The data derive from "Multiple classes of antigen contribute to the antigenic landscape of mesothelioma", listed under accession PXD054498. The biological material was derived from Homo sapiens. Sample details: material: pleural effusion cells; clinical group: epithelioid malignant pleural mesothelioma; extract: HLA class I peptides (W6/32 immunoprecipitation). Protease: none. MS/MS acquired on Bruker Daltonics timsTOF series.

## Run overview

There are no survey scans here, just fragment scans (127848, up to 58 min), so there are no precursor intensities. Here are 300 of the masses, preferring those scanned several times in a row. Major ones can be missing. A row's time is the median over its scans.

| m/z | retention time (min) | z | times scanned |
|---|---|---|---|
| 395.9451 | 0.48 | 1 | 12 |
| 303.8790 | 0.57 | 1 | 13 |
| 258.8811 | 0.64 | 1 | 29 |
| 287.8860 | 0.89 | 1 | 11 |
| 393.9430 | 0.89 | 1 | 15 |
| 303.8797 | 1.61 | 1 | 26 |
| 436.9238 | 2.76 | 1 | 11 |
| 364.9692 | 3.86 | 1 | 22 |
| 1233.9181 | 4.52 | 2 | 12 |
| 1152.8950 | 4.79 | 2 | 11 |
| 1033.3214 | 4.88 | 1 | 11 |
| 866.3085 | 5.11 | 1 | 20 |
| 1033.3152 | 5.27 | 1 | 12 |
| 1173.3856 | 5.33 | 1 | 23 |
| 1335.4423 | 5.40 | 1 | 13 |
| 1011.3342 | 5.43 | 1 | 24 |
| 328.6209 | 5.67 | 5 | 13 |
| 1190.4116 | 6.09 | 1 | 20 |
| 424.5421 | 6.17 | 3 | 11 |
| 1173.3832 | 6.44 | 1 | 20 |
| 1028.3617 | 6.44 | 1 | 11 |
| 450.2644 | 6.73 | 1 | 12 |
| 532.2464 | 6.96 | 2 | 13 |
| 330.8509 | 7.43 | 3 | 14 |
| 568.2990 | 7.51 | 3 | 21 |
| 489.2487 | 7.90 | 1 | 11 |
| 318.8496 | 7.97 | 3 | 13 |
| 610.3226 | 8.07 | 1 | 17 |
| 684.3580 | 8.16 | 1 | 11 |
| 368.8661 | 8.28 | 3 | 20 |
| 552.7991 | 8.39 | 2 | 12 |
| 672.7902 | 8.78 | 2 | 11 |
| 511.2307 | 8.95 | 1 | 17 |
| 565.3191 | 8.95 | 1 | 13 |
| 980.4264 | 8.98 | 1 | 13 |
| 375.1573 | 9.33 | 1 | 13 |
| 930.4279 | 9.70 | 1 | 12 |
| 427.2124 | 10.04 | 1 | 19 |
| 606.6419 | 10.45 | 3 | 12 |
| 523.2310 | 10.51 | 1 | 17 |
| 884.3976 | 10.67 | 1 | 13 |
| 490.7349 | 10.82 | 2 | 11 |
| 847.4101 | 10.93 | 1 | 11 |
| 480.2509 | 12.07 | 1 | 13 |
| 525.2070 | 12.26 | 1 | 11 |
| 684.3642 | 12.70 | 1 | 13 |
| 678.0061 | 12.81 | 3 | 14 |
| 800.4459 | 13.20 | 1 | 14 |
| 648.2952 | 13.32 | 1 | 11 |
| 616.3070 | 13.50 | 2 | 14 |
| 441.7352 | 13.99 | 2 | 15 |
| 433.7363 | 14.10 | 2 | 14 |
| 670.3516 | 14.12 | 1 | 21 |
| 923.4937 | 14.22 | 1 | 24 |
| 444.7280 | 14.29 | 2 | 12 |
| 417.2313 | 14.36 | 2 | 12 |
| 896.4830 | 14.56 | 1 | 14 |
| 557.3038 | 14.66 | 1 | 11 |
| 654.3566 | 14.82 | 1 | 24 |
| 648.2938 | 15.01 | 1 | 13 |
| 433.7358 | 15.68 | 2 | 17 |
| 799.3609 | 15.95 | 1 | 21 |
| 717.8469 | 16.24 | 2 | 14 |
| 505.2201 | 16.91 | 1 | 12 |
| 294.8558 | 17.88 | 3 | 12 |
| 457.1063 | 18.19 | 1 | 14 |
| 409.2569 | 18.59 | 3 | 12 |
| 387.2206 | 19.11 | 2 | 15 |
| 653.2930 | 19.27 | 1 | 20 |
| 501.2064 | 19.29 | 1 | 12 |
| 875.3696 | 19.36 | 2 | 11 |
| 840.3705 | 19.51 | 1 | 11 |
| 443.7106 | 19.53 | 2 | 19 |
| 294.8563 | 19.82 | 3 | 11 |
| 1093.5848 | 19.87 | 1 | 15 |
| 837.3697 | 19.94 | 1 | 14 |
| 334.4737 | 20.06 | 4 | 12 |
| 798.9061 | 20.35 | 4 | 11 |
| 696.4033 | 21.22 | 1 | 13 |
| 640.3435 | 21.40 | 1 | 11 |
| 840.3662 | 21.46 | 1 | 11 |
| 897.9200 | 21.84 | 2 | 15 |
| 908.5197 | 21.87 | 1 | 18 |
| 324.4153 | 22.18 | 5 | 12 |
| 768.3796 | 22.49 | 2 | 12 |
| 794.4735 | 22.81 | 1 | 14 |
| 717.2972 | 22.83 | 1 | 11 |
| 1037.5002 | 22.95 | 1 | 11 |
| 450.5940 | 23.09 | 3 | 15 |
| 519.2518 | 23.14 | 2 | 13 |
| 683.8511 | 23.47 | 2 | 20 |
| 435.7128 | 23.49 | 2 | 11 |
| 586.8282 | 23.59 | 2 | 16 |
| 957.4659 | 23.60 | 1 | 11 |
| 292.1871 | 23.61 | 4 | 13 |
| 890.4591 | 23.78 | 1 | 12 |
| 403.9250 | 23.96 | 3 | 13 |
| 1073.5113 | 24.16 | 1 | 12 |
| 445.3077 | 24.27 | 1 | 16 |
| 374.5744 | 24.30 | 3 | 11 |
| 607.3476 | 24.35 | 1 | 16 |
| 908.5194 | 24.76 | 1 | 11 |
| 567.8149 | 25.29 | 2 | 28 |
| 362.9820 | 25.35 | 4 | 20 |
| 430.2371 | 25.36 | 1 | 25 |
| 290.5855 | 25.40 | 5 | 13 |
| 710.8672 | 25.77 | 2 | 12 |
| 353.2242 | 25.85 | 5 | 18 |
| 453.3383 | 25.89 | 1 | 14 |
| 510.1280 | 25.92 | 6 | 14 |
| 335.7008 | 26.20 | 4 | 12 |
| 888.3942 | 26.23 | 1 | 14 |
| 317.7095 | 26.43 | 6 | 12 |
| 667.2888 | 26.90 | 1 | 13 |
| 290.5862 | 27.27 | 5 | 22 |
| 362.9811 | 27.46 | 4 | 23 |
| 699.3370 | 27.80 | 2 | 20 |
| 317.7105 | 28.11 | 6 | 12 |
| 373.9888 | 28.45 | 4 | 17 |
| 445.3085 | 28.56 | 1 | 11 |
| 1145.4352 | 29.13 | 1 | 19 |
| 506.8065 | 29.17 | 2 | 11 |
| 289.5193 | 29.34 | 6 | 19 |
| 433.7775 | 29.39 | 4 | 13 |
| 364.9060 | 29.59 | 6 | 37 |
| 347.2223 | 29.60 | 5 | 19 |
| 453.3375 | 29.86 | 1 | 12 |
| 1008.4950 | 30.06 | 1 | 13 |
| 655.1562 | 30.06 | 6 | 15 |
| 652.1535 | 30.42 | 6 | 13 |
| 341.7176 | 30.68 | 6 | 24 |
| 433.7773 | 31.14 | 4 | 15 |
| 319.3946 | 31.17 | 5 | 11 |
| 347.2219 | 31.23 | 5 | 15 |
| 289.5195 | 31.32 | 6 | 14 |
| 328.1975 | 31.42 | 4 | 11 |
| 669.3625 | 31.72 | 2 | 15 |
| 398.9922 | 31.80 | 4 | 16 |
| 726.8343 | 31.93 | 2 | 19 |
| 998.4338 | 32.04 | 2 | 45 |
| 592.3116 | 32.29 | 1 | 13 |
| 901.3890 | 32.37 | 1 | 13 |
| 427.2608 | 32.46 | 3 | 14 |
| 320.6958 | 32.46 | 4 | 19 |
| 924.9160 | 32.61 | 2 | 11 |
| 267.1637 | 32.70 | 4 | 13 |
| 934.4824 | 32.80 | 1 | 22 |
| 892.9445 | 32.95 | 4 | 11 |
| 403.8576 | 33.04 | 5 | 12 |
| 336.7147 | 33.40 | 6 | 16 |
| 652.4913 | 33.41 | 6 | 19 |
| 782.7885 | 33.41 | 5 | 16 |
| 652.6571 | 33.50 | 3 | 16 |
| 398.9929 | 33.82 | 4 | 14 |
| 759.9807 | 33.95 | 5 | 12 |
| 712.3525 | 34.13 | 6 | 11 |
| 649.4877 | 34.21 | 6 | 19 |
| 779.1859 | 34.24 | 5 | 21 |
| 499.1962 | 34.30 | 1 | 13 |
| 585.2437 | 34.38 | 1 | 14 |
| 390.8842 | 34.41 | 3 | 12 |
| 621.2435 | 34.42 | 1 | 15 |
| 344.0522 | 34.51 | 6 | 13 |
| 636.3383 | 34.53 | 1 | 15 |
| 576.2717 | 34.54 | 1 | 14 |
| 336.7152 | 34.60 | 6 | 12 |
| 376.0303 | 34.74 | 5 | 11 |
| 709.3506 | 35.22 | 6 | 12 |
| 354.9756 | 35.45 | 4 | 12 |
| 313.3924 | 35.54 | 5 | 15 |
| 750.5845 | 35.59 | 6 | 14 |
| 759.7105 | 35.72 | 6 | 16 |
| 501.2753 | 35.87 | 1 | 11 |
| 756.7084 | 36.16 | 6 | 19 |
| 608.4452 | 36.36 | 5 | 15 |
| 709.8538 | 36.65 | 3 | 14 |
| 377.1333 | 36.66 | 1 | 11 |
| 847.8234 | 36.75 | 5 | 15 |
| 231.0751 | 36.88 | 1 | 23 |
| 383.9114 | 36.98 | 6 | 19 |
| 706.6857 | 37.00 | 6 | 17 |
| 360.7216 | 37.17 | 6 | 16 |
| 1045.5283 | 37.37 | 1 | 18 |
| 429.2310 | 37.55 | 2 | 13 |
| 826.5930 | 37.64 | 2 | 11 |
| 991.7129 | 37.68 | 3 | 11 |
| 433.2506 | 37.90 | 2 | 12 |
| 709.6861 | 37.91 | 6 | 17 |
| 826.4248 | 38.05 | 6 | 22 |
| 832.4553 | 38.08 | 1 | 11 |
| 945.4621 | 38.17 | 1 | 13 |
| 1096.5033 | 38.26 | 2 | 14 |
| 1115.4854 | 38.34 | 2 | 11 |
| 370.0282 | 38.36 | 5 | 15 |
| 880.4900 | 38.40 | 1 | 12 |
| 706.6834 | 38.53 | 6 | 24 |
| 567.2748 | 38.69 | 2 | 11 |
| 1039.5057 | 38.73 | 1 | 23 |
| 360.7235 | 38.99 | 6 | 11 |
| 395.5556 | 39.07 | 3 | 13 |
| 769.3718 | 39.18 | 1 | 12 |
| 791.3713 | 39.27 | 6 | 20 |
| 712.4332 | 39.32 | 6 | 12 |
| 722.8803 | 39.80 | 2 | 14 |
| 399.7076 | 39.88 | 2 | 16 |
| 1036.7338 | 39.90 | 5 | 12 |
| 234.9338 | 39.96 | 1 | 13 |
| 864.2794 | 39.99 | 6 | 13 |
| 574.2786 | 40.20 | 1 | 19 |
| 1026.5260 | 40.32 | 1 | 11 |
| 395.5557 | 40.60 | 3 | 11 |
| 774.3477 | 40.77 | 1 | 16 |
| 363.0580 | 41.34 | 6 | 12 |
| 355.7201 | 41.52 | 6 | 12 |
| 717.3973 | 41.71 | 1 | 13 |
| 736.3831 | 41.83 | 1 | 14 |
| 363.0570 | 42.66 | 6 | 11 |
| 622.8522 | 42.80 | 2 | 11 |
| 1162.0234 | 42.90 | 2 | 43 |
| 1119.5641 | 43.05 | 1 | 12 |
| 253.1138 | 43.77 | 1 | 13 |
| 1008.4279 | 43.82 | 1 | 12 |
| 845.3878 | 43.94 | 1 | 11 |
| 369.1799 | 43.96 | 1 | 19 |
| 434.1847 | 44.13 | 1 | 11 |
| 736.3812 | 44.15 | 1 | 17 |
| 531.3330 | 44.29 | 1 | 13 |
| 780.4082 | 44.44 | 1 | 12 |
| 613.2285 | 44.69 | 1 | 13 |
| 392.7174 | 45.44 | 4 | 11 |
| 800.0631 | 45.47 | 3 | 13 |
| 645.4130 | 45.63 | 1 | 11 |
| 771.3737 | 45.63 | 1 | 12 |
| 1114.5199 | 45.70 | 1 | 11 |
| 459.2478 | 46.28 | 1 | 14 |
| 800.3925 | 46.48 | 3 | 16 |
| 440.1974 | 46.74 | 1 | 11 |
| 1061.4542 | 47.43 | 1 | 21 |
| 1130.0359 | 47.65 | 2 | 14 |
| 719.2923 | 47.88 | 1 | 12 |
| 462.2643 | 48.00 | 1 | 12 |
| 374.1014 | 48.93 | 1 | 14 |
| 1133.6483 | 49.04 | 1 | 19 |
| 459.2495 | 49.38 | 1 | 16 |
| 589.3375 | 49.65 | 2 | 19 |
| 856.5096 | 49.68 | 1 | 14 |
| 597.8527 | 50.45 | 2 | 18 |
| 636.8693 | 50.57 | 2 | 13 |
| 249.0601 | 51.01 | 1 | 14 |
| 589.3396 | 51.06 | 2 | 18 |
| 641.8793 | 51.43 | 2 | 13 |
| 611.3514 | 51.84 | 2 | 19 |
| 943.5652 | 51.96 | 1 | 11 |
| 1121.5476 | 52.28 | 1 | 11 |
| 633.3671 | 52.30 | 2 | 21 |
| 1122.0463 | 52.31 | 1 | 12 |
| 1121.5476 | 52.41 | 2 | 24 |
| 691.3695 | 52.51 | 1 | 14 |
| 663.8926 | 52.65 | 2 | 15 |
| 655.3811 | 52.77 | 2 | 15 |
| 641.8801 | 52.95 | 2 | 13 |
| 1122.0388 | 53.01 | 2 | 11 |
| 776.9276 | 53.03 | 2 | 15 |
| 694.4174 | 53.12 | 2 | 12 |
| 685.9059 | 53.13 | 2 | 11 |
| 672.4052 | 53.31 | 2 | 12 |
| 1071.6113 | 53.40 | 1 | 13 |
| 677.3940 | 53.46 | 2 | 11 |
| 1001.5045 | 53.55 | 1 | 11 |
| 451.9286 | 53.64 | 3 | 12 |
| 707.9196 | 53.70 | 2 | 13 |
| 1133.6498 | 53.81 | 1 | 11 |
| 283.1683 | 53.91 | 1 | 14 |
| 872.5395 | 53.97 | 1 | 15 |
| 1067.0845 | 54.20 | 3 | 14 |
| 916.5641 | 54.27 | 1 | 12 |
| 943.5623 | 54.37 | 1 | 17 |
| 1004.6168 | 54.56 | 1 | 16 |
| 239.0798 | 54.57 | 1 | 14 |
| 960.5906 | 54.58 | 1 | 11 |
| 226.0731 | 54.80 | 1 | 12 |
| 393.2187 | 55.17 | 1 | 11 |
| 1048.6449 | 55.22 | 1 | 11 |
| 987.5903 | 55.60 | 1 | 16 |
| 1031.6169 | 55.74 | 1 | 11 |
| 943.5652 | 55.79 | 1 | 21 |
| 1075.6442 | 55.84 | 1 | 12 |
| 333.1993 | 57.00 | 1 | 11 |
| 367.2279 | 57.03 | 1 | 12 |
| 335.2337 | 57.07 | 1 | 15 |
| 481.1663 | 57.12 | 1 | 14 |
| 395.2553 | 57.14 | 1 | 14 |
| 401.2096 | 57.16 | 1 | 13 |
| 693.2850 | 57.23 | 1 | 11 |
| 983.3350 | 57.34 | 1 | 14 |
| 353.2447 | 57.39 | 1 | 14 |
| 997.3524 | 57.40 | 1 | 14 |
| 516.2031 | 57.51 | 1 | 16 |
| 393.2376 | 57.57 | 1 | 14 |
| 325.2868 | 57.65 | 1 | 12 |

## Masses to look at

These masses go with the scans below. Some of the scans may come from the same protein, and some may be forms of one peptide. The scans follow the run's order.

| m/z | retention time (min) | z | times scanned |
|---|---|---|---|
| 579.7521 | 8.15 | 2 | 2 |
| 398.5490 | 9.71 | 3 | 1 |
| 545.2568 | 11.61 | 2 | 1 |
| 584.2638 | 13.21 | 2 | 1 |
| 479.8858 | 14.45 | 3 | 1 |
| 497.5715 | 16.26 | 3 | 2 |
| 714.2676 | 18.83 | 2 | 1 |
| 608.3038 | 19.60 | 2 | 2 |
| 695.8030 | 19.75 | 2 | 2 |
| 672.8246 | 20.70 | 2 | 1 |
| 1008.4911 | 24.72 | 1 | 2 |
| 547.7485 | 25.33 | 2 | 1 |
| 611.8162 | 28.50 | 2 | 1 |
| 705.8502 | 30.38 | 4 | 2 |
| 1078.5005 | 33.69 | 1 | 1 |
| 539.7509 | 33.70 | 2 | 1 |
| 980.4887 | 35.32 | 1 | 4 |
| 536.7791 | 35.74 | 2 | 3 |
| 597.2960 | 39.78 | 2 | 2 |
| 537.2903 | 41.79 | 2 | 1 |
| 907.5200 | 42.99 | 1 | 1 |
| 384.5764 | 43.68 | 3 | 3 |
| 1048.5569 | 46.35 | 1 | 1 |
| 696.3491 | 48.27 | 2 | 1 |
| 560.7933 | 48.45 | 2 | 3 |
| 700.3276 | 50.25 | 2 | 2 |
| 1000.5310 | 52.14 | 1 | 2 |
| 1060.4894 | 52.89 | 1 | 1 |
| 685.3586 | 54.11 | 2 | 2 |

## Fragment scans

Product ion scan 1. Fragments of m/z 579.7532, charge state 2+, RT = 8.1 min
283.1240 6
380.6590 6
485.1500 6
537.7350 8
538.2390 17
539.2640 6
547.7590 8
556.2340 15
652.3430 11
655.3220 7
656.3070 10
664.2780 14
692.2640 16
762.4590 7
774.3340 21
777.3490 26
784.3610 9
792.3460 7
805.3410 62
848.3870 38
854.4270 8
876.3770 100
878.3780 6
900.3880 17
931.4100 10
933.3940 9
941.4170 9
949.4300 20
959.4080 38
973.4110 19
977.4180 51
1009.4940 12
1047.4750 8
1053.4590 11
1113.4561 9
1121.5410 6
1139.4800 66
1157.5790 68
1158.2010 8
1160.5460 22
Proposed peptides:
#1 FYGTM(+15.99)IFTY	probable, 90%
From: Olfactory receptor 8H1 (OR8H1, Q8NGG4) (or a close relative)
Peak identities:
283.1240	y2
848.3870	y7
876.3770	b7
977.4180	b8
959.4080	b8-18
547.7590	parent-64^2

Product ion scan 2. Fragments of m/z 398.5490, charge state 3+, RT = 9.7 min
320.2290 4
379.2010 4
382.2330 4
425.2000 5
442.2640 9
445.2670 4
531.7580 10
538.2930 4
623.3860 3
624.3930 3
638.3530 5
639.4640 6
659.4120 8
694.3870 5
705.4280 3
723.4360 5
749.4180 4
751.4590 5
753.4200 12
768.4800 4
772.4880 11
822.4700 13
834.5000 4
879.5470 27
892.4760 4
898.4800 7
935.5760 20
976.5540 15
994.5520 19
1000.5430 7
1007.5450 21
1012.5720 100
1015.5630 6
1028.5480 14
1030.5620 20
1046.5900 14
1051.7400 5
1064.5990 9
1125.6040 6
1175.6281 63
Proposed peptides:
#1 EEIKRLKDY	confident, 99%
From: Ubiquitin carboxyl-terminal hydrolase 25 (USP25, Q9UHP3)
Peak identities:
425.2000	y3
538.2930	y4
694.3870	y5
822.4700	y6
935.5760	y7
1064.5990	y8
1012.5720	b8
1046.5900	y8-18
638.3530	b5-18
751.4590	b6-18
879.5470	b7-18
994.5520	b8-18

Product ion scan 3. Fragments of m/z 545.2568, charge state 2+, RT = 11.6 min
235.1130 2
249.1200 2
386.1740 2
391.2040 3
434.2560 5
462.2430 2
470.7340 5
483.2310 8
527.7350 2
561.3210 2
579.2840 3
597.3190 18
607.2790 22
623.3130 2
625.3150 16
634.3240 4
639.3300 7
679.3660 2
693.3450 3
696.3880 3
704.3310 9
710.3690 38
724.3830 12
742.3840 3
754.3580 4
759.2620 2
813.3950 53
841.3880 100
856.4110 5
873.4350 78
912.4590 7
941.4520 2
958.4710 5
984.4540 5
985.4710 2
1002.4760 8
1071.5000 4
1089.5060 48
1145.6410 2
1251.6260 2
Proposed peptides:
#1 SEYARPHVM	confident, 99%
From: Atrophin-1 (ATN1, P54259) (or a close relative)
Peak identities:
249.1200	y2
483.2310	y4
639.3300	y5
710.3690	y6
873.4350	y7
1002.4760	y8
607.2790	b5
704.3310	b6
841.3880	b7
470.7340	b8^2
693.3450	y6-17
856.4110	y7-17
984.4540	y8-18
579.2840	a5
813.3950	a7
1089.5060	parent
235.1130	int. PH
391.2040	int. YAR
985.4710	y8-18 M+1

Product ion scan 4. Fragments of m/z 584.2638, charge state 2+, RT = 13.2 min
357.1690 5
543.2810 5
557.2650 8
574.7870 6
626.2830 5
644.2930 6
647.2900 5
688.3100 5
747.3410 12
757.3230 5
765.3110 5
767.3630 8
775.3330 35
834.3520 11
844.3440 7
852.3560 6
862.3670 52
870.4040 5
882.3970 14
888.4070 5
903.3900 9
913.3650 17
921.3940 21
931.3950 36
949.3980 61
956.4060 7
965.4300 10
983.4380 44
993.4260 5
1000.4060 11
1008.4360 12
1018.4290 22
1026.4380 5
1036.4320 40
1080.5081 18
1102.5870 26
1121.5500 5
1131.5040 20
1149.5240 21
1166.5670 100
Proposed peptides:
#1 SPTDRSMSSSL	confident, 99%
From: Mediator of RNA polymerase II transcription subunit 24 (MED24, O75448)
Peak identities:
767.3630	y7
882.3970	y8
983.4380	y9
1080.5081	y10
557.2650	b5
644.2930	b6
775.3330	b7
862.3670	b8
949.3980	b9
1036.4320	b10
965.4300	y9-18
626.2830	b6-18
757.3230	b7-18
844.3440	b8-18
931.3950	b9-18
1018.4290	b10-18
747.3410	a7
921.3940	a9
1008.4360	a10
688.3100	int. PTDRSM

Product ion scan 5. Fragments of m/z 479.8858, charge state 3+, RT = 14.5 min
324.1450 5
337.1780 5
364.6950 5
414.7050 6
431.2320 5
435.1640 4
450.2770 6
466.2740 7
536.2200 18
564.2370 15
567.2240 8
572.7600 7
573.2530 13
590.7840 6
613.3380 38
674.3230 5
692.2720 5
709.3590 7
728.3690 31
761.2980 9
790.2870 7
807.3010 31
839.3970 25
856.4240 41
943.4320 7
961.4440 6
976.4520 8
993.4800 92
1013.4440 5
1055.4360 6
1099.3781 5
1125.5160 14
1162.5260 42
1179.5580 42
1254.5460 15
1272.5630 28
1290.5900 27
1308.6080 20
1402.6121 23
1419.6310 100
Proposed peptides:
#1 EEWHQDYRKF	confident, 99%
From: Ubiquitin carboxyl-terminal hydrolase 25 (USP25, Q9UHP3)
Peak identities:
450.2770	y3
613.3380	y4
728.3690	y5
856.4240	y6
993.4800	y7
1179.5580	y8
1308.6080	y9
1272.5630	b9
839.3970	y6-17
976.4520	y7-17
1162.5260	y8-17
1290.5900	y9-18
692.2720	b5-18
807.3010	b6-18
1254.5460	b9-18
324.1450	int. WH
567.2240	int. WHQD

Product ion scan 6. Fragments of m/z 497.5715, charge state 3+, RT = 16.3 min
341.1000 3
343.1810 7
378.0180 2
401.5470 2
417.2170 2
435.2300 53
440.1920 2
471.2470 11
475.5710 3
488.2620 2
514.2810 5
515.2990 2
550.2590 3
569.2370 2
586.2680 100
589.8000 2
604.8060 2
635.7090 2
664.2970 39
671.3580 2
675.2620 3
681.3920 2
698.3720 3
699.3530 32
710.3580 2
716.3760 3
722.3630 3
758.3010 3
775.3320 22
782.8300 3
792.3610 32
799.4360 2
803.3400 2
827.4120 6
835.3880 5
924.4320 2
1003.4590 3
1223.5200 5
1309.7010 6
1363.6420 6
Proposed peptides:
#1 RWQDIQNDPRY	confident, 99%
From: Chromodomain-helicase-DNA-binding protein 4 (CHD4, Q14839) (or a close relative)
Peak identities:
435.2300	y3
550.2590	y4
664.2970	y5
792.3610	y6
343.1810	b2
471.2470	b3
586.2680	b4
699.3530	b5
827.4120	b6
417.2170	y3-18
775.3320	y6-17
1003.4590	y8-17
569.2370	b4-17
924.4320	b7-17
671.3580	a5

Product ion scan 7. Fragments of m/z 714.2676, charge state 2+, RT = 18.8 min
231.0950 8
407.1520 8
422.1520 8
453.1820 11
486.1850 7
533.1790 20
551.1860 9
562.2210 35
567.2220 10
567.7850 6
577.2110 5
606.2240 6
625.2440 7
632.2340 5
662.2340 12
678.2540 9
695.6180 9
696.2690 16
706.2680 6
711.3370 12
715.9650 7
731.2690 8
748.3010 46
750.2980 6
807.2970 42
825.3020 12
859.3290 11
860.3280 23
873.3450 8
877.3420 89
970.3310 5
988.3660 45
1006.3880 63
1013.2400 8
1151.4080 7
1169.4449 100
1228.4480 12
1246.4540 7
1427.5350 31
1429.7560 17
Proposed peptides:
#1 EEYEEWHQDY	confident, 99%
From: Ubiquitin carboxyl-terminal hydrolase 25 (USP25, Q9UHP3)
Peak identities:
562.2210	y4
748.3010	y5
877.3420	y6
1006.3880	y7
1169.4449	y8
422.1520	b3
1246.4540	b9
407.1520	y3-18
731.2690	y5-17
859.3290	y6-18
988.3660	y7-18
533.1790	b4-18
1228.4480	b9-18
231.0950	a2
1427.5350	parent
453.1820	int. EWH
551.1860	int. EYEE
567.2220	int. WHQD

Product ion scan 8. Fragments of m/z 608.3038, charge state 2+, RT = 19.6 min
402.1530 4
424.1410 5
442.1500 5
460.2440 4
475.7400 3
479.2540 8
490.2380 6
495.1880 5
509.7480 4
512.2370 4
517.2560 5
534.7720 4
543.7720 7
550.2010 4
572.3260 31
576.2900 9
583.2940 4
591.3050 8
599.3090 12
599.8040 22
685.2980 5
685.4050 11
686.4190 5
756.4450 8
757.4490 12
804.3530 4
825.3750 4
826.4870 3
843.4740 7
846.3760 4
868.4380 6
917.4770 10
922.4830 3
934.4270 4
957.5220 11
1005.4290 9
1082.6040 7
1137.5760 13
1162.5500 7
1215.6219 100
Proposed peptides:
#1 EENSAILHRF	confident, 99%
From: Inactive histone-lysine N-methyltransferase 2E (KMT2E, Q8IZD2)
Peak identities:
572.3260	y4
685.4050	y5
756.4450	y6
843.4740	y7
957.5220	y8
479.2540	y8^2
543.7720	y9^2
534.7720	y9-18^2
442.1500	b4-18
517.2560	b9-17^2
599.3090	parent-18^2
599.8040	parent-17^2
402.1530	int. ENSA
686.4190	y5 M+1

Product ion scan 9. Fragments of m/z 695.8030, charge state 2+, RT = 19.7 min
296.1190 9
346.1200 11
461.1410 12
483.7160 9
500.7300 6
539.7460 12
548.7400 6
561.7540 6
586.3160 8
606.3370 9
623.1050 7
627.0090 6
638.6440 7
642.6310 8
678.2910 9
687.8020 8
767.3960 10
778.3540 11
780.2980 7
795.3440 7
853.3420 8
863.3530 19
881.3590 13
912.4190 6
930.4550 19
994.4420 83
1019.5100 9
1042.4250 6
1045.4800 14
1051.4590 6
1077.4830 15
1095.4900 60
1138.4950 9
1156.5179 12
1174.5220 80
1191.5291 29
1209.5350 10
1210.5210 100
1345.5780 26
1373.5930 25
Proposed peptides:
#1 SEEDYRTLTNY	confident, 99%
From: Chromodomain-helicase-DNA-binding protein 4 (CHD4, Q14839)
Peak identities:
296.1190	y2
767.3960	y6
930.4550	y7
1045.4800	y8
1174.5220	y9
346.1200	b3
461.1410	b4
780.2980	b6
881.3590	b7
994.4420	b8
1095.4900	b9
1209.5350	b10
912.4190	y7-18
1156.5179	y9-18
863.3530	b7-18
1077.4830	b9-18
539.7460	b9-17^2
1191.5291	b10-18

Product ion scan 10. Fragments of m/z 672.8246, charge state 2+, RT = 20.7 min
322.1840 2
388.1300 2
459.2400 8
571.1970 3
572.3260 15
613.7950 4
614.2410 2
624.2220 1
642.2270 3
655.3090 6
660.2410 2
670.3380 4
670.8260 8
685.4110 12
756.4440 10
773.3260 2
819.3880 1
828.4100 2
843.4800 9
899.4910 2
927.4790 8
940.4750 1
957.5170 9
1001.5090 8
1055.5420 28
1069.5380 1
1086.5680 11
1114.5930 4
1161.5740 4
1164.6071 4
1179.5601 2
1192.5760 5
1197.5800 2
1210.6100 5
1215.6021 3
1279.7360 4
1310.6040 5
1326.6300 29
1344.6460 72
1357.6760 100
Relative to scan 8, this peptide measures about 129.04 Da heavier. Recurring here: scan 8's y4, y5, y6, y7 and y8.
Proposed peptides:
#1 EEENSAILHRF	confident, 99%
From: Inactive histone-lysine N-methyltransferase 2E (KMT2E, Q8IZD2)
Peak identities:
322.1840	y2
459.2400	y3
572.3260	y4
685.4110	y5
756.4440	y6
843.4800	y7
957.5170	y8
1086.5680	y9
1215.6021	y10
388.1300	b3
660.2410	b6
773.3260	b7
1179.5601	b10
1069.5380	y9-17
1197.5800	y10-18
571.1970	b5-18
642.2270	b6-18
1344.6460	parent

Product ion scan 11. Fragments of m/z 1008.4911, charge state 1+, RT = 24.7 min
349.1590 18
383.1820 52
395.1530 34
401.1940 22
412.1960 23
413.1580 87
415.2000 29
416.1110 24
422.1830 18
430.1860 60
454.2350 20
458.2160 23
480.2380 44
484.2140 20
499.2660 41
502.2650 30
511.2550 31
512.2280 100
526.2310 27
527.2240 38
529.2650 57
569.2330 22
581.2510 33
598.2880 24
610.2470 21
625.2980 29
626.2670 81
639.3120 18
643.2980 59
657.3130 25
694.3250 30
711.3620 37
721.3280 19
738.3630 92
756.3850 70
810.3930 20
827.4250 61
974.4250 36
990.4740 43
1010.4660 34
Proposed peptides:
#1 QETAVNIAY	confident, 99%
From: Phospholipid-transporting ATPase VA (ATP10A, O60312) (or a close relative)
Peak identities:
480.2380	y4
430.1860	b4
529.2650	b5
643.2980	b6
756.3850	b7
827.4250	b8
412.1960	b4-18
413.1580	b4-17
511.2550	b5-18
512.2280	b5-17
625.2980	b6-18
626.2670	b6-17
738.3630	b7-18
810.3930	b8-17
990.4740	parent-18
401.1940	int. ETAV

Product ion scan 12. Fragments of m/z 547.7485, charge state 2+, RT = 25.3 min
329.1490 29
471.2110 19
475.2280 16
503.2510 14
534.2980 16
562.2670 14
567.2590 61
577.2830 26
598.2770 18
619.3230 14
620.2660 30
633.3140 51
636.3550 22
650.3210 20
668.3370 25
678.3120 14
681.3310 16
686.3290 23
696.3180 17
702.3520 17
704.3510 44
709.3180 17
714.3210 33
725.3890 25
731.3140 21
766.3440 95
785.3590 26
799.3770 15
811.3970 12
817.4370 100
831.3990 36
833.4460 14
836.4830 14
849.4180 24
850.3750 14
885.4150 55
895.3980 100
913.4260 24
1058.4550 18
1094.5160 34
Proposed peptides:
#1 AQKM(+15.99)SFGFY	confident, 99%
From: Uncharacterized protein KIAA0930 (KIAA0930, Q6ICG6)
Peak identities:
329.1490	y2
620.2660	y5
895.3980	y7
475.2280	b4
562.2670	b5
709.3180	b6
766.3440	b7
913.4260	b8
831.3990	y7-64
702.3520	b7-64
849.4180	b8-64
681.3310	a6
885.4150	a8

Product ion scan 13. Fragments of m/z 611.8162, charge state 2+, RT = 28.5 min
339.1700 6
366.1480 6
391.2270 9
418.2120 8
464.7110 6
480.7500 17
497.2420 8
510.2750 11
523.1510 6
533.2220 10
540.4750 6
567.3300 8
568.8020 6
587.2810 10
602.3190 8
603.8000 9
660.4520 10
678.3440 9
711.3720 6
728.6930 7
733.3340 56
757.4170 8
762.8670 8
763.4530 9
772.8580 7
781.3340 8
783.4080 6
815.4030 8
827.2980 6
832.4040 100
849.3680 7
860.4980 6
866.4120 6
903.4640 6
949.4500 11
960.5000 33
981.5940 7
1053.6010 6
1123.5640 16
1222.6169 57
Proposed peptides:
#1 VYKVWEGRW	confident, 99%
From: Adiponectin receptor protein 1 (ADIPOR1, Q96A54)
Peak identities:
418.2120	y3
733.3340	y5
832.4040	y6
960.5000	y7
480.7500	y7^2
1123.5640	y8
391.2270	b3
1222.6169	parent

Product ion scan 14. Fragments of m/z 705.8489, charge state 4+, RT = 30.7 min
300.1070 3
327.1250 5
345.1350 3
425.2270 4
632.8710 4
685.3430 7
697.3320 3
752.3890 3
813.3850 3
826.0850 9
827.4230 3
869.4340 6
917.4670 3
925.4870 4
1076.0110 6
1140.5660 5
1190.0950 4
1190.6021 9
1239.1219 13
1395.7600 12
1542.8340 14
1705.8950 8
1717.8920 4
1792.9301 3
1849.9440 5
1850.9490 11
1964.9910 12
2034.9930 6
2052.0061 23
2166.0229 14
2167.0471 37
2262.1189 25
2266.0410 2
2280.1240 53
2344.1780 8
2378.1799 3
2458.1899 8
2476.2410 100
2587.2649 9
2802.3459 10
Proposed peptides: unidentified

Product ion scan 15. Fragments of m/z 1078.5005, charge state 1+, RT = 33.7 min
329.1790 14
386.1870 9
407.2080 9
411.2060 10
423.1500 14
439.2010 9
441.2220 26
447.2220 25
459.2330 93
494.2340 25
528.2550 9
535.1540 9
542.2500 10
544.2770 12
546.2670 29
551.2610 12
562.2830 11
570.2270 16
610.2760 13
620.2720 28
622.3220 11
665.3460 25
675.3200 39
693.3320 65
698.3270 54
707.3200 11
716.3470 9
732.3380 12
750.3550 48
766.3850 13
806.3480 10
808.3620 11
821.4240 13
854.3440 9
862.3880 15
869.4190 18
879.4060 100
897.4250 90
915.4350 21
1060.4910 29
Relative to scan 12, the neutral mass is about 15.99 Da lighter. The peaks in common include that scan's y5. Shifted by that mass: scan 12's b4 to 459.2330, b5 to 546.2670, b6 to 693.3320, b7 to 750.3550, b8 to 897.4250.
Proposed peptides:
#1 AQKMSFGFY	confident, 99%
From: Uncharacterized protein KIAA0930 (KIAA0930, Q6ICG6)
Peak identities:
620.2720	y5
879.4060	y7
459.2330	b4
546.2670	b5
693.3320	b6
750.3550	b7
897.4250	b8
862.3880	y7-17
441.2220	b4-18
528.2550	b5-18
675.3200	b6-18
732.3380	b7-18
665.3460	a6
869.4190	a8
1060.4910	parent-18
439.2010	int. SFGF
494.2340	int. KMSF

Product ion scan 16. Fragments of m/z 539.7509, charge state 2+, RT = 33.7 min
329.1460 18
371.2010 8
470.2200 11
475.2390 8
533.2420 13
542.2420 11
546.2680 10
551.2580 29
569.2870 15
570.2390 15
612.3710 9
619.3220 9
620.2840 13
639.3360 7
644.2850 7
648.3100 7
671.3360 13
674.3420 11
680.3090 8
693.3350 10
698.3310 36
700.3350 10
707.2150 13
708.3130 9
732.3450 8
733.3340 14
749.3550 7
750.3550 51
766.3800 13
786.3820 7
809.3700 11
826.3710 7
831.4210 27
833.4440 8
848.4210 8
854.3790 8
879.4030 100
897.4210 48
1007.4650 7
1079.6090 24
The same neutral mass as scan 15, in a different charge state and at about the same time. Recurring here: that scan's b5, b6, b7, b8, y5 and y7.
Proposed peptides:
#1 AQKMSFGFY	confident, 99%
From: Uncharacterized protein KIAA0930 (KIAA0930, Q6ICG6)
Peak identities:
329.1460	y2
533.2420	y4
620.2840	y5
879.4030	y7
1007.4650	y8
546.2680	b5
693.3350	b6
750.3550	b7
897.4210	b8
732.3450	b7-18
733.3340	b7-17

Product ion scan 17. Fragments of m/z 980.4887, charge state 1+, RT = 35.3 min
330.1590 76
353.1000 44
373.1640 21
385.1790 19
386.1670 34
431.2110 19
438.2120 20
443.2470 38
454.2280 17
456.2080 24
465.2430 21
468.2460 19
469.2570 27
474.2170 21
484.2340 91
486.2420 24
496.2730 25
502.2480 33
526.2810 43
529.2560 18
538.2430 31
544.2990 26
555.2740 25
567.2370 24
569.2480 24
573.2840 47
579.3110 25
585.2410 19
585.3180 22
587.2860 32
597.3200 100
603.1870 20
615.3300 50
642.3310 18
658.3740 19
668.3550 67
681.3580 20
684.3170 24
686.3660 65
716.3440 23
Proposed peptides:
#1 TEVITAAEF	confident, 99%
From: Serine/threonine-protein phosphatase 2A 55 kDa regulatory subunit B alpha isoform (PPP2R2A, P63151) (or a close relative)
Peak identities:
538.2430	y5
330.1590	b3
443.2470	b4
544.2990	b5
615.3300	b6
686.3660	b7
526.2810	b5-18
597.3200	b6-18
668.3550	b7-18
658.3740	a7
373.1640	int. TAAE

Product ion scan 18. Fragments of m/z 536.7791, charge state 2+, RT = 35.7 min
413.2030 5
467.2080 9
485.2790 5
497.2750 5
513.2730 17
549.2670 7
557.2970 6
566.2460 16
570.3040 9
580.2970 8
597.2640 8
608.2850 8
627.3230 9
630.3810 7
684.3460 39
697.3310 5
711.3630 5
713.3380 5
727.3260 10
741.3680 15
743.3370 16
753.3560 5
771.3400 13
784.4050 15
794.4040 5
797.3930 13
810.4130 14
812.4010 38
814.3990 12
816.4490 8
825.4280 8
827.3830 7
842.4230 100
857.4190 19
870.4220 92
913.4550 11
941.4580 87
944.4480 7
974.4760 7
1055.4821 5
Proposed peptides:
#1 VYIHGGGWAL	confident, 99%
From: Neutral cholesterol ester hydrolase 1 (NCEH1, Q6PIU2)
Peak identities:
697.3310	y7
810.4130	y8
513.2730	b4
570.3040	b5
627.3230	b6
684.3460	b7
870.4220	b8
941.4580	b9
485.2790	a4
842.4230	a8
913.4550	a9

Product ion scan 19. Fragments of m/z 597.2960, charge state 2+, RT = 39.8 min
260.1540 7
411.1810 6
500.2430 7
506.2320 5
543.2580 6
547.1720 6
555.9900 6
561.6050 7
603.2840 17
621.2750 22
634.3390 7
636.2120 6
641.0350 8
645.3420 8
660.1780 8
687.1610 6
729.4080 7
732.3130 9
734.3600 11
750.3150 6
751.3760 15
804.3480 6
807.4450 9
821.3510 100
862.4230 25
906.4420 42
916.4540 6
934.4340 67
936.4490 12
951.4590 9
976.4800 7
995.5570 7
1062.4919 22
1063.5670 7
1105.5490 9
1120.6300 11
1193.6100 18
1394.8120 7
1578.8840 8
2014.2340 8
Proposed peptides:
#1 AEWRYDLQI	confident, 99%
From: Protein-tyrosine kinase 2-beta (PTK2B, Q14289)
Peak identities:
260.1540	y2
807.4450	y6
543.2580	b4
821.3510	b6
411.1810	b6^2
934.4340	b7
1062.4919	b8
976.4800	y7-17
1105.5490	y8-17
906.4420	a7
621.2750	int. WRYD

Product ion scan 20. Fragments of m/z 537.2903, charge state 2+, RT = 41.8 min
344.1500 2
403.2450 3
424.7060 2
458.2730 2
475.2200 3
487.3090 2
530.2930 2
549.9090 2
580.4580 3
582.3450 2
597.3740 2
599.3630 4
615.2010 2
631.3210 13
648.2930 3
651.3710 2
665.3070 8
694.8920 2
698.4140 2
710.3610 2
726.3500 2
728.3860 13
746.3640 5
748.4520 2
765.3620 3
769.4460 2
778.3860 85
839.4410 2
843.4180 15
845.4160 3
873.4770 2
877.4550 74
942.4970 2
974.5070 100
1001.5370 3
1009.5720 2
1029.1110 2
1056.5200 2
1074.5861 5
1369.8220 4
Proposed peptides:
#1 VPVFRPMDL	confident, 99%
From: Serine/threonine-protein phosphatase 2A 55 kDa regulatory subunit B alpha isoform (PPP2R2A, P63151)
Peak identities:
475.2200	y4
631.3210	y5
778.3860	y6
877.4550	y7
974.5070	y8
599.3630	b5
403.2450	int. VFR
728.3860	int. PVFRPM

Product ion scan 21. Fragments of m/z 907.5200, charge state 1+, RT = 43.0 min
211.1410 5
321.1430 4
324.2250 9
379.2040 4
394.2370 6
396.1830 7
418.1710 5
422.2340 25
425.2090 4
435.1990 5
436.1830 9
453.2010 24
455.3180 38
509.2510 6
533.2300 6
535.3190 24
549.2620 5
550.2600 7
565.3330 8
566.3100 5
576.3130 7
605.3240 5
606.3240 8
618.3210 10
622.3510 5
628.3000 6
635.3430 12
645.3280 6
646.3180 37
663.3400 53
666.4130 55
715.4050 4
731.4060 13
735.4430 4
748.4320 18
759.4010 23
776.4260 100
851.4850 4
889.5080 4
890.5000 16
Proposed peptides:
#1 GPSPNPLIL	confident, 99%
From: Mediator of RNA polymerase II transcription subunit 24 (MED24, O75448)
Peak identities:
455.3180	y4
666.4130	y6
453.2010	b5
550.2600	b6
663.3400	b7
776.4260	b8
735.4430	y7-18
435.1990	b5-18
436.1830	b5-17
533.2300	b6-17
645.3280	b7-18
646.3180	b7-17
759.4010	b8-17
425.2090	a5
635.3430	a7
748.4320	a8
889.5080	parent-18
890.5000	parent-17
211.1410	int. PL
324.2250	int. PLI
396.1830	int. PSPN
422.2340	int. PNPL
535.3190	int. PNPLI
606.3240	int. PSPNPL

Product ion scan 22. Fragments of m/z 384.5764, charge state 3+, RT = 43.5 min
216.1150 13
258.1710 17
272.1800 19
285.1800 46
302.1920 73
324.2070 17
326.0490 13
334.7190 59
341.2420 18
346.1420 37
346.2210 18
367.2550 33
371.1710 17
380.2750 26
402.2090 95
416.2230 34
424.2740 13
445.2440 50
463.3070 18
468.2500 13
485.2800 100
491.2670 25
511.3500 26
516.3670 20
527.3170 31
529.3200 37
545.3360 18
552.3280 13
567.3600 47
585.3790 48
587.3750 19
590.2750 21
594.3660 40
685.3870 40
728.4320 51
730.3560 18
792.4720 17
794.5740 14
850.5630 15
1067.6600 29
Proposed peptides: no peptide assigned

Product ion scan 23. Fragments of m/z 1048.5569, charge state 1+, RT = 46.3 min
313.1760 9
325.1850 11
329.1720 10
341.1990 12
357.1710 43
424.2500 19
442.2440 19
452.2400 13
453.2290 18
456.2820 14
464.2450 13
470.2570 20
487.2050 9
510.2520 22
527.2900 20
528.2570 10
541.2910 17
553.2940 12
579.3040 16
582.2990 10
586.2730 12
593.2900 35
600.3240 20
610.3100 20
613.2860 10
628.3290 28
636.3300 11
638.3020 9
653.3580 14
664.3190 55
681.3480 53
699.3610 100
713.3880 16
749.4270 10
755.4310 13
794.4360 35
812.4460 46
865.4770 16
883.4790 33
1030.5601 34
Proposed peptides:
#1 QEVIGTAIAF	confident, 99%
From: Natural resistance-associated macrophage protein 1 (SLC11A1, P49279)
Peak identities:
579.3040	y6
357.1710	b3
470.2570	b4
527.2900	b5
628.3290	b6
699.3610	b7
812.4460	b8
883.4790	b9
510.2520	b5-17
610.3100	b6-18
681.3480	b7-18
794.4360	b8-18
865.4770	b9-18
329.1720	a3
600.3240	a6
1030.5601	parent-18

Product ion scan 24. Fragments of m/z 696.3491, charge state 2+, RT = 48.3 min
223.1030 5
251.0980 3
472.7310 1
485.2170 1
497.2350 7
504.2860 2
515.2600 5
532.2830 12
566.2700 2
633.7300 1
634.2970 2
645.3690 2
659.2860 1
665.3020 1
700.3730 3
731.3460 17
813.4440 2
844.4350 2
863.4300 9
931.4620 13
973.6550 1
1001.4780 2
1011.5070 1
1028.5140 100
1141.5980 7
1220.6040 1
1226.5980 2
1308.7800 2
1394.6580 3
Proposed peptides:
#1 SYLPSLPHPAYF	confident, 99%
From: Natural resistance-associated macrophage protein 1 (SLC11A1, P49279)
Peak identities:
497.2350	y4
634.2970	y5
731.3460	y6
844.4350	y7
931.4620	y8
1028.5140	y9
1141.5980	y10
251.0980	b2
532.2830	b10^2
1226.5980	b11
223.1030	a2
566.2700	int. PHPAY

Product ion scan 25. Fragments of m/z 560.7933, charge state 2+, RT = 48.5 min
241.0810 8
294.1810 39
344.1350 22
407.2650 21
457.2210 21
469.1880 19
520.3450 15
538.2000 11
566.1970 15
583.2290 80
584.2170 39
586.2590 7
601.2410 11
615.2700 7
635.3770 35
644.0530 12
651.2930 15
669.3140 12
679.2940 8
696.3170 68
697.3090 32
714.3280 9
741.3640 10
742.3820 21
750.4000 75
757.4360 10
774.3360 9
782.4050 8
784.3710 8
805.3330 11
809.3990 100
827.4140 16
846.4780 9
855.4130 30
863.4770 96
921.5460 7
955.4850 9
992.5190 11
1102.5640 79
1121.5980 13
Proposed peptides:
#1 QELDDILKF	confident, 99%
From: Chromodomain-helicase-DNA-binding protein 4 (CHD4, Q14839) (or a close relative)
Peak identities:
294.1810	y2
407.2650	y3
520.3450	y4
635.3770	y5
750.4000	y6
863.4770	y7
992.5190	y8
601.2410	b5
714.3280	b6
827.4140	b7
955.4850	b8
846.4780	y7-17
241.0810	b2-17
469.1880	b4-17
583.2290	b5-18
584.2170	b5-17
696.3170	b6-18
697.3090	b6-17
809.3990	b7-18
457.2210	int. LDDI

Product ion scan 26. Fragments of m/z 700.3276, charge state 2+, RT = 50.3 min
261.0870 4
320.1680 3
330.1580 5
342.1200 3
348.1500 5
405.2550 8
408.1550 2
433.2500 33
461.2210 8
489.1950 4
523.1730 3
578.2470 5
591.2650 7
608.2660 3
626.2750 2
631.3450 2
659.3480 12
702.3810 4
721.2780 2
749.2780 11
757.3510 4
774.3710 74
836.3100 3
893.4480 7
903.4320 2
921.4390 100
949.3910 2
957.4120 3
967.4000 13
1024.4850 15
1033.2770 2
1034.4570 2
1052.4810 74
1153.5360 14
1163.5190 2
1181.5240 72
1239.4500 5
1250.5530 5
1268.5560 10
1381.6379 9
Proposed peptides:
#1 RYLPEDFMESL	confident, 99%
From: Protein-tyrosine kinase 2-beta (PTK2B, Q14289)
Peak identities:
626.2750	y5
967.4000	y8
320.1680	b2
433.2500	b3
659.3480	b5
774.3710	b6
921.4390	b7
461.2210	b7^2
1052.4810	b8
1181.5240	b9
591.2650	b9^2
1268.5560	b10
330.1580	y3-18
608.2660	y5-18
949.3910	y8-18
757.3510	b6-17
903.4320	b7-18
1034.4570	b8-18
1163.5190	b9-18
1250.5530	b10-18
405.2550	a3
631.3450	a5
893.4480	a7
1024.4850	a8
1153.5360	a9
261.0870	int. ME
408.1550	int. FME
489.1950	int. PEDF
749.2780	int. PEDFME

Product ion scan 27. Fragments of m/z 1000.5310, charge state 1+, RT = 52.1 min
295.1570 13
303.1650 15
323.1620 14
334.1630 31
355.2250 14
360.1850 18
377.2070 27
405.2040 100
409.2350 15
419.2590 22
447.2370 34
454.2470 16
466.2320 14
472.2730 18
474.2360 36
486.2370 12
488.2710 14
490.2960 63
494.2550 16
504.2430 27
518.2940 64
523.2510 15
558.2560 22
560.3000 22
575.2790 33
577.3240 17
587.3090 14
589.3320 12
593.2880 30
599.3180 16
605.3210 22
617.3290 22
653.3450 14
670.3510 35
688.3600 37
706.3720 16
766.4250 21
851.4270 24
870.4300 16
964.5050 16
Proposed peptides:
#1 AYLGLSTYL	confident, 99%
From: Natural resistance-associated macrophage protein 1 (SLC11A1, P49279)
Peak identities:
295.1570	y2
653.3450	y6
766.4250	y7
405.2040	b4
518.2940	b5
605.3210	b6
706.3720	b7
587.3090	b6-18
688.3600	b7-18
851.4270	b8-18
490.2960	a5
577.3240	a6

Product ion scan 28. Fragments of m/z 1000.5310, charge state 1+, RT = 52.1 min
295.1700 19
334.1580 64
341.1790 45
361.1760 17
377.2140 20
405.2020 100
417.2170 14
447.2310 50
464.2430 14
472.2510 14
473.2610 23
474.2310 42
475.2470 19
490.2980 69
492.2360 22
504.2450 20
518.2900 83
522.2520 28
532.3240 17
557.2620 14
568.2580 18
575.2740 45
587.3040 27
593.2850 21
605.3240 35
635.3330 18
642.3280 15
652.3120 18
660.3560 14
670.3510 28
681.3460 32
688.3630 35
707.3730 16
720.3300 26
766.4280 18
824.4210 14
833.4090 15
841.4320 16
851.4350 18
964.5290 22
The same precursor as scan 27 and at about the same time. Recurring here: scan 27's b4, b5, b6 and y7.
Proposed peptides:
#1 AYLGLSTYL	confident, 99%
From: Natural resistance-associated macrophage protein 1 (SLC11A1, P49279)
Peak identities:
295.1700	y2
766.4280	y7
405.2020	b4
518.2900	b5
605.3240	b6
635.3330	y6-18
587.3040	b6-18
688.3630	b7-18
851.4350	b8-18
377.2140	a4
490.2980	a5

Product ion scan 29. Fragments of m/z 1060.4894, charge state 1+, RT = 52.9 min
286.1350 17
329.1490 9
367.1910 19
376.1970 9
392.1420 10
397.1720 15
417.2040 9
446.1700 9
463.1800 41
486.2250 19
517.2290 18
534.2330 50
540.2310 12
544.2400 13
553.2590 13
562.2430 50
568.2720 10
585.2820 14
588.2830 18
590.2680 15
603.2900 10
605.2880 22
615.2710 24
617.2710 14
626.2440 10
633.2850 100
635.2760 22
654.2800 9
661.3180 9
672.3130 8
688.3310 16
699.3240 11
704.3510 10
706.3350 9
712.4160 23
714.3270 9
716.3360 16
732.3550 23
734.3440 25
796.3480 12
Proposed peptides:
#1 AFEDVAVYF	confident, 99%
From: Zinc finger protein 324A (ZNF324, O75467) (or a close relative)
Peak identities:
329.1490	y2
463.1800	b4
562.2430	b5
633.2850	b6
732.3550	b7
544.2400	b5-18
615.2710	b6-18
605.2880	a6
704.3510	a7
286.1350	int. DVA
392.1420	int. FED

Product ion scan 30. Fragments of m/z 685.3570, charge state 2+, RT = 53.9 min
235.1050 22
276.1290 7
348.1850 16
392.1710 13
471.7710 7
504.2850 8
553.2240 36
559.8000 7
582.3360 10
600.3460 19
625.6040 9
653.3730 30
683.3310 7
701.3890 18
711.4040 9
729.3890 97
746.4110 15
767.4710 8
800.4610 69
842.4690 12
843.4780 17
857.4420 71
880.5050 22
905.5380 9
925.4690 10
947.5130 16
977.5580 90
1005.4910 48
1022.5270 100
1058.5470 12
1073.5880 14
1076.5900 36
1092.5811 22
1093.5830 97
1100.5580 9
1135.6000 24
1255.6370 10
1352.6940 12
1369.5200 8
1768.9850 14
Proposed peptides:
#1 SFLPKNLFEQF	confident, 99%
From: Phospholipid-transporting ATPase VA (ATP10A, O60312)
Peak identities:
683.3310	y5
925.4690	y7
1022.5270	y8
1135.6000	y9
235.1050	b2
348.1850	b3
800.4610	b7
947.5130	b8
1076.5900	b9
276.1290	y2-18
553.2240	y4-17
1005.4910	y8-17
559.8000	y9-17^2
1058.5470	b9-18
600.3460	int. PKNLF
729.3890	int. PKNLFE
Looks chimeric with: IYDPNLAFLRF, 2+, precursor 684.87. Ions: b3 392.1710, y4 582.3360, y5 653.3730, y7 880.5050, y8 977.5580, y9 1092.5811, y10 1255.6370

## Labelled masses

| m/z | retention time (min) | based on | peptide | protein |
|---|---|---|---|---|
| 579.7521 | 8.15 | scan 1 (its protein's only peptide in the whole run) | FYGTM(+15.99)IFTY | OR8H1 (or a close relative) (rests on one peptide) |
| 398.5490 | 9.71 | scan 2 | EEIKRLKDY | USP25 |
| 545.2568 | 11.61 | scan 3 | SEYARPHVM | ATN1 (or a close relative) |
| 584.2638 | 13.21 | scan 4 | SPTDRSMSSSL | MED24 |
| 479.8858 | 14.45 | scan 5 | EEWHQDYRKF | USP25 |
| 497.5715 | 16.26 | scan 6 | RWQDIQNDPRY | CHD4 (or a close relative) |
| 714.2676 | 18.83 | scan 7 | EEYEEWHQDY | USP25 |
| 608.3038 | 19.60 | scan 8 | EENSAILHRF | KMT2E |
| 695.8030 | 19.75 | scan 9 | SEEDYRTLTNY | CHD4 |
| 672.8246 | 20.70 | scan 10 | EEENSAILHRF | KMT2E |
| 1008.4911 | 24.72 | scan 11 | QETAVNIAY | ATP10A (or a close relative) |
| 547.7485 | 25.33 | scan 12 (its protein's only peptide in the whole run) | AQKM(+15.99)SFGFY | KIAA0930 (rests on one peptide) |
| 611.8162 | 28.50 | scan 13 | VYKVWEGRW | ADIPOR1 |
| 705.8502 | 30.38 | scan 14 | unknown | - |
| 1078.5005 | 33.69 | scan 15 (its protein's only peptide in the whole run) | AQKMSFGFY | KIAA0930 (rests on one peptide) |
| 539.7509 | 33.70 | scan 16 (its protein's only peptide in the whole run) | AQKMSFGFY | KIAA0930 (rests on one peptide) |
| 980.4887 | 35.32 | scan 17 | TEVITAAEF | PPP2R2A (or a close relative) |
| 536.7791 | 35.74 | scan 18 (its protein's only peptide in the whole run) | VYIHGGGWAL | NCEH1 (rests on one peptide) |
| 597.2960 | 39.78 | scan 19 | AEWRYDLQI | PTK2B |
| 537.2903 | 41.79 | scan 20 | VPVFRPMDL | PPP2R2A |
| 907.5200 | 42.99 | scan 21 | GPSPNPLIL | MED24 |
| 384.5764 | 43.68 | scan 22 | unknown | - |
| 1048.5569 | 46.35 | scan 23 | QEVIGTAIAF | SLC11A1 |
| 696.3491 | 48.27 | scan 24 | SYLPSLPHPAYF | SLC11A1 |
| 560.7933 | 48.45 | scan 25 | QELDDILKF | CHD4 (or a close relative) |
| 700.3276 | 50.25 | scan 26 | RYLPEDFMESL | PTK2B |
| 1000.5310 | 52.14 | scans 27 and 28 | AYLGLSTYL | SLC11A1 |
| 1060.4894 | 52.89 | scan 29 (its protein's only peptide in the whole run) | AFEDVAVYF | ZNF324 (or a close relative) (rests on one peptide) |
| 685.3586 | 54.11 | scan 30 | SFLPKNLFEQF | ATP10A |

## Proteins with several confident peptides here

- Scans 2, 5 and 7: 3 peptides of Ubiquitin carboxyl-terminal hydrolase 25 (USP25, Q9UHP3). These scans cover residues 417-425 and 862-874 of its 1055 residues.
- Scans 4 and 21: 2 peptides of Mediator of RNA polymerase II transcription subunit 24 (MED24, O75448). These scans cover residues 53-61 and 873-883 of its 989 residues.
- Scans 6, 9 and 25: 3 peptides of Chromodomain-helicase-DNA-binding protein 4 (CHD4, Q14839). These scans cover residues 168-178, 1213-1221 and 1748-1758 of its 1912 residues. 2 of the peptides could also come from a close relative.
- Scans 8 and 10: 2 peptides of Inactive histone-lysine N-methyltransferase 2E (KMT2E, Q8IZD2). These scans cover residues 825-835 of its 1858 residues.
- Scans 11 and 30: 2 peptides of Phospholipid-transporting ATPase VA (ATP10A, O60312). These scans cover residues 73-83 and 893-901 of its 1499 residues. 1 of the peptides could also come from a close relative.
- Scans 17 and 20: 2 peptides of Serine/threonine-protein phosphatase 2A 55 kDa regulatory subunit B alpha isoform (PPP2R2A, P63151). These scans cover residues 154-162 and 226-234 of its 447 residues. 1 of the peptides could also come from a close relative.
- Scans 19 and 26: 2 peptides of Protein-tyrosine kinase 2-beta (PTK2B, Q14289). These scans cover residues 125-144 of its 1009 residues.
- Scans 23, 24, 27 and 28: 3 peptides of Natural resistance-associated macrophage protein 1 (SLC11A1, P49279). These scans cover residues 151-160, 486-497 and 506-514 of its 550 residues.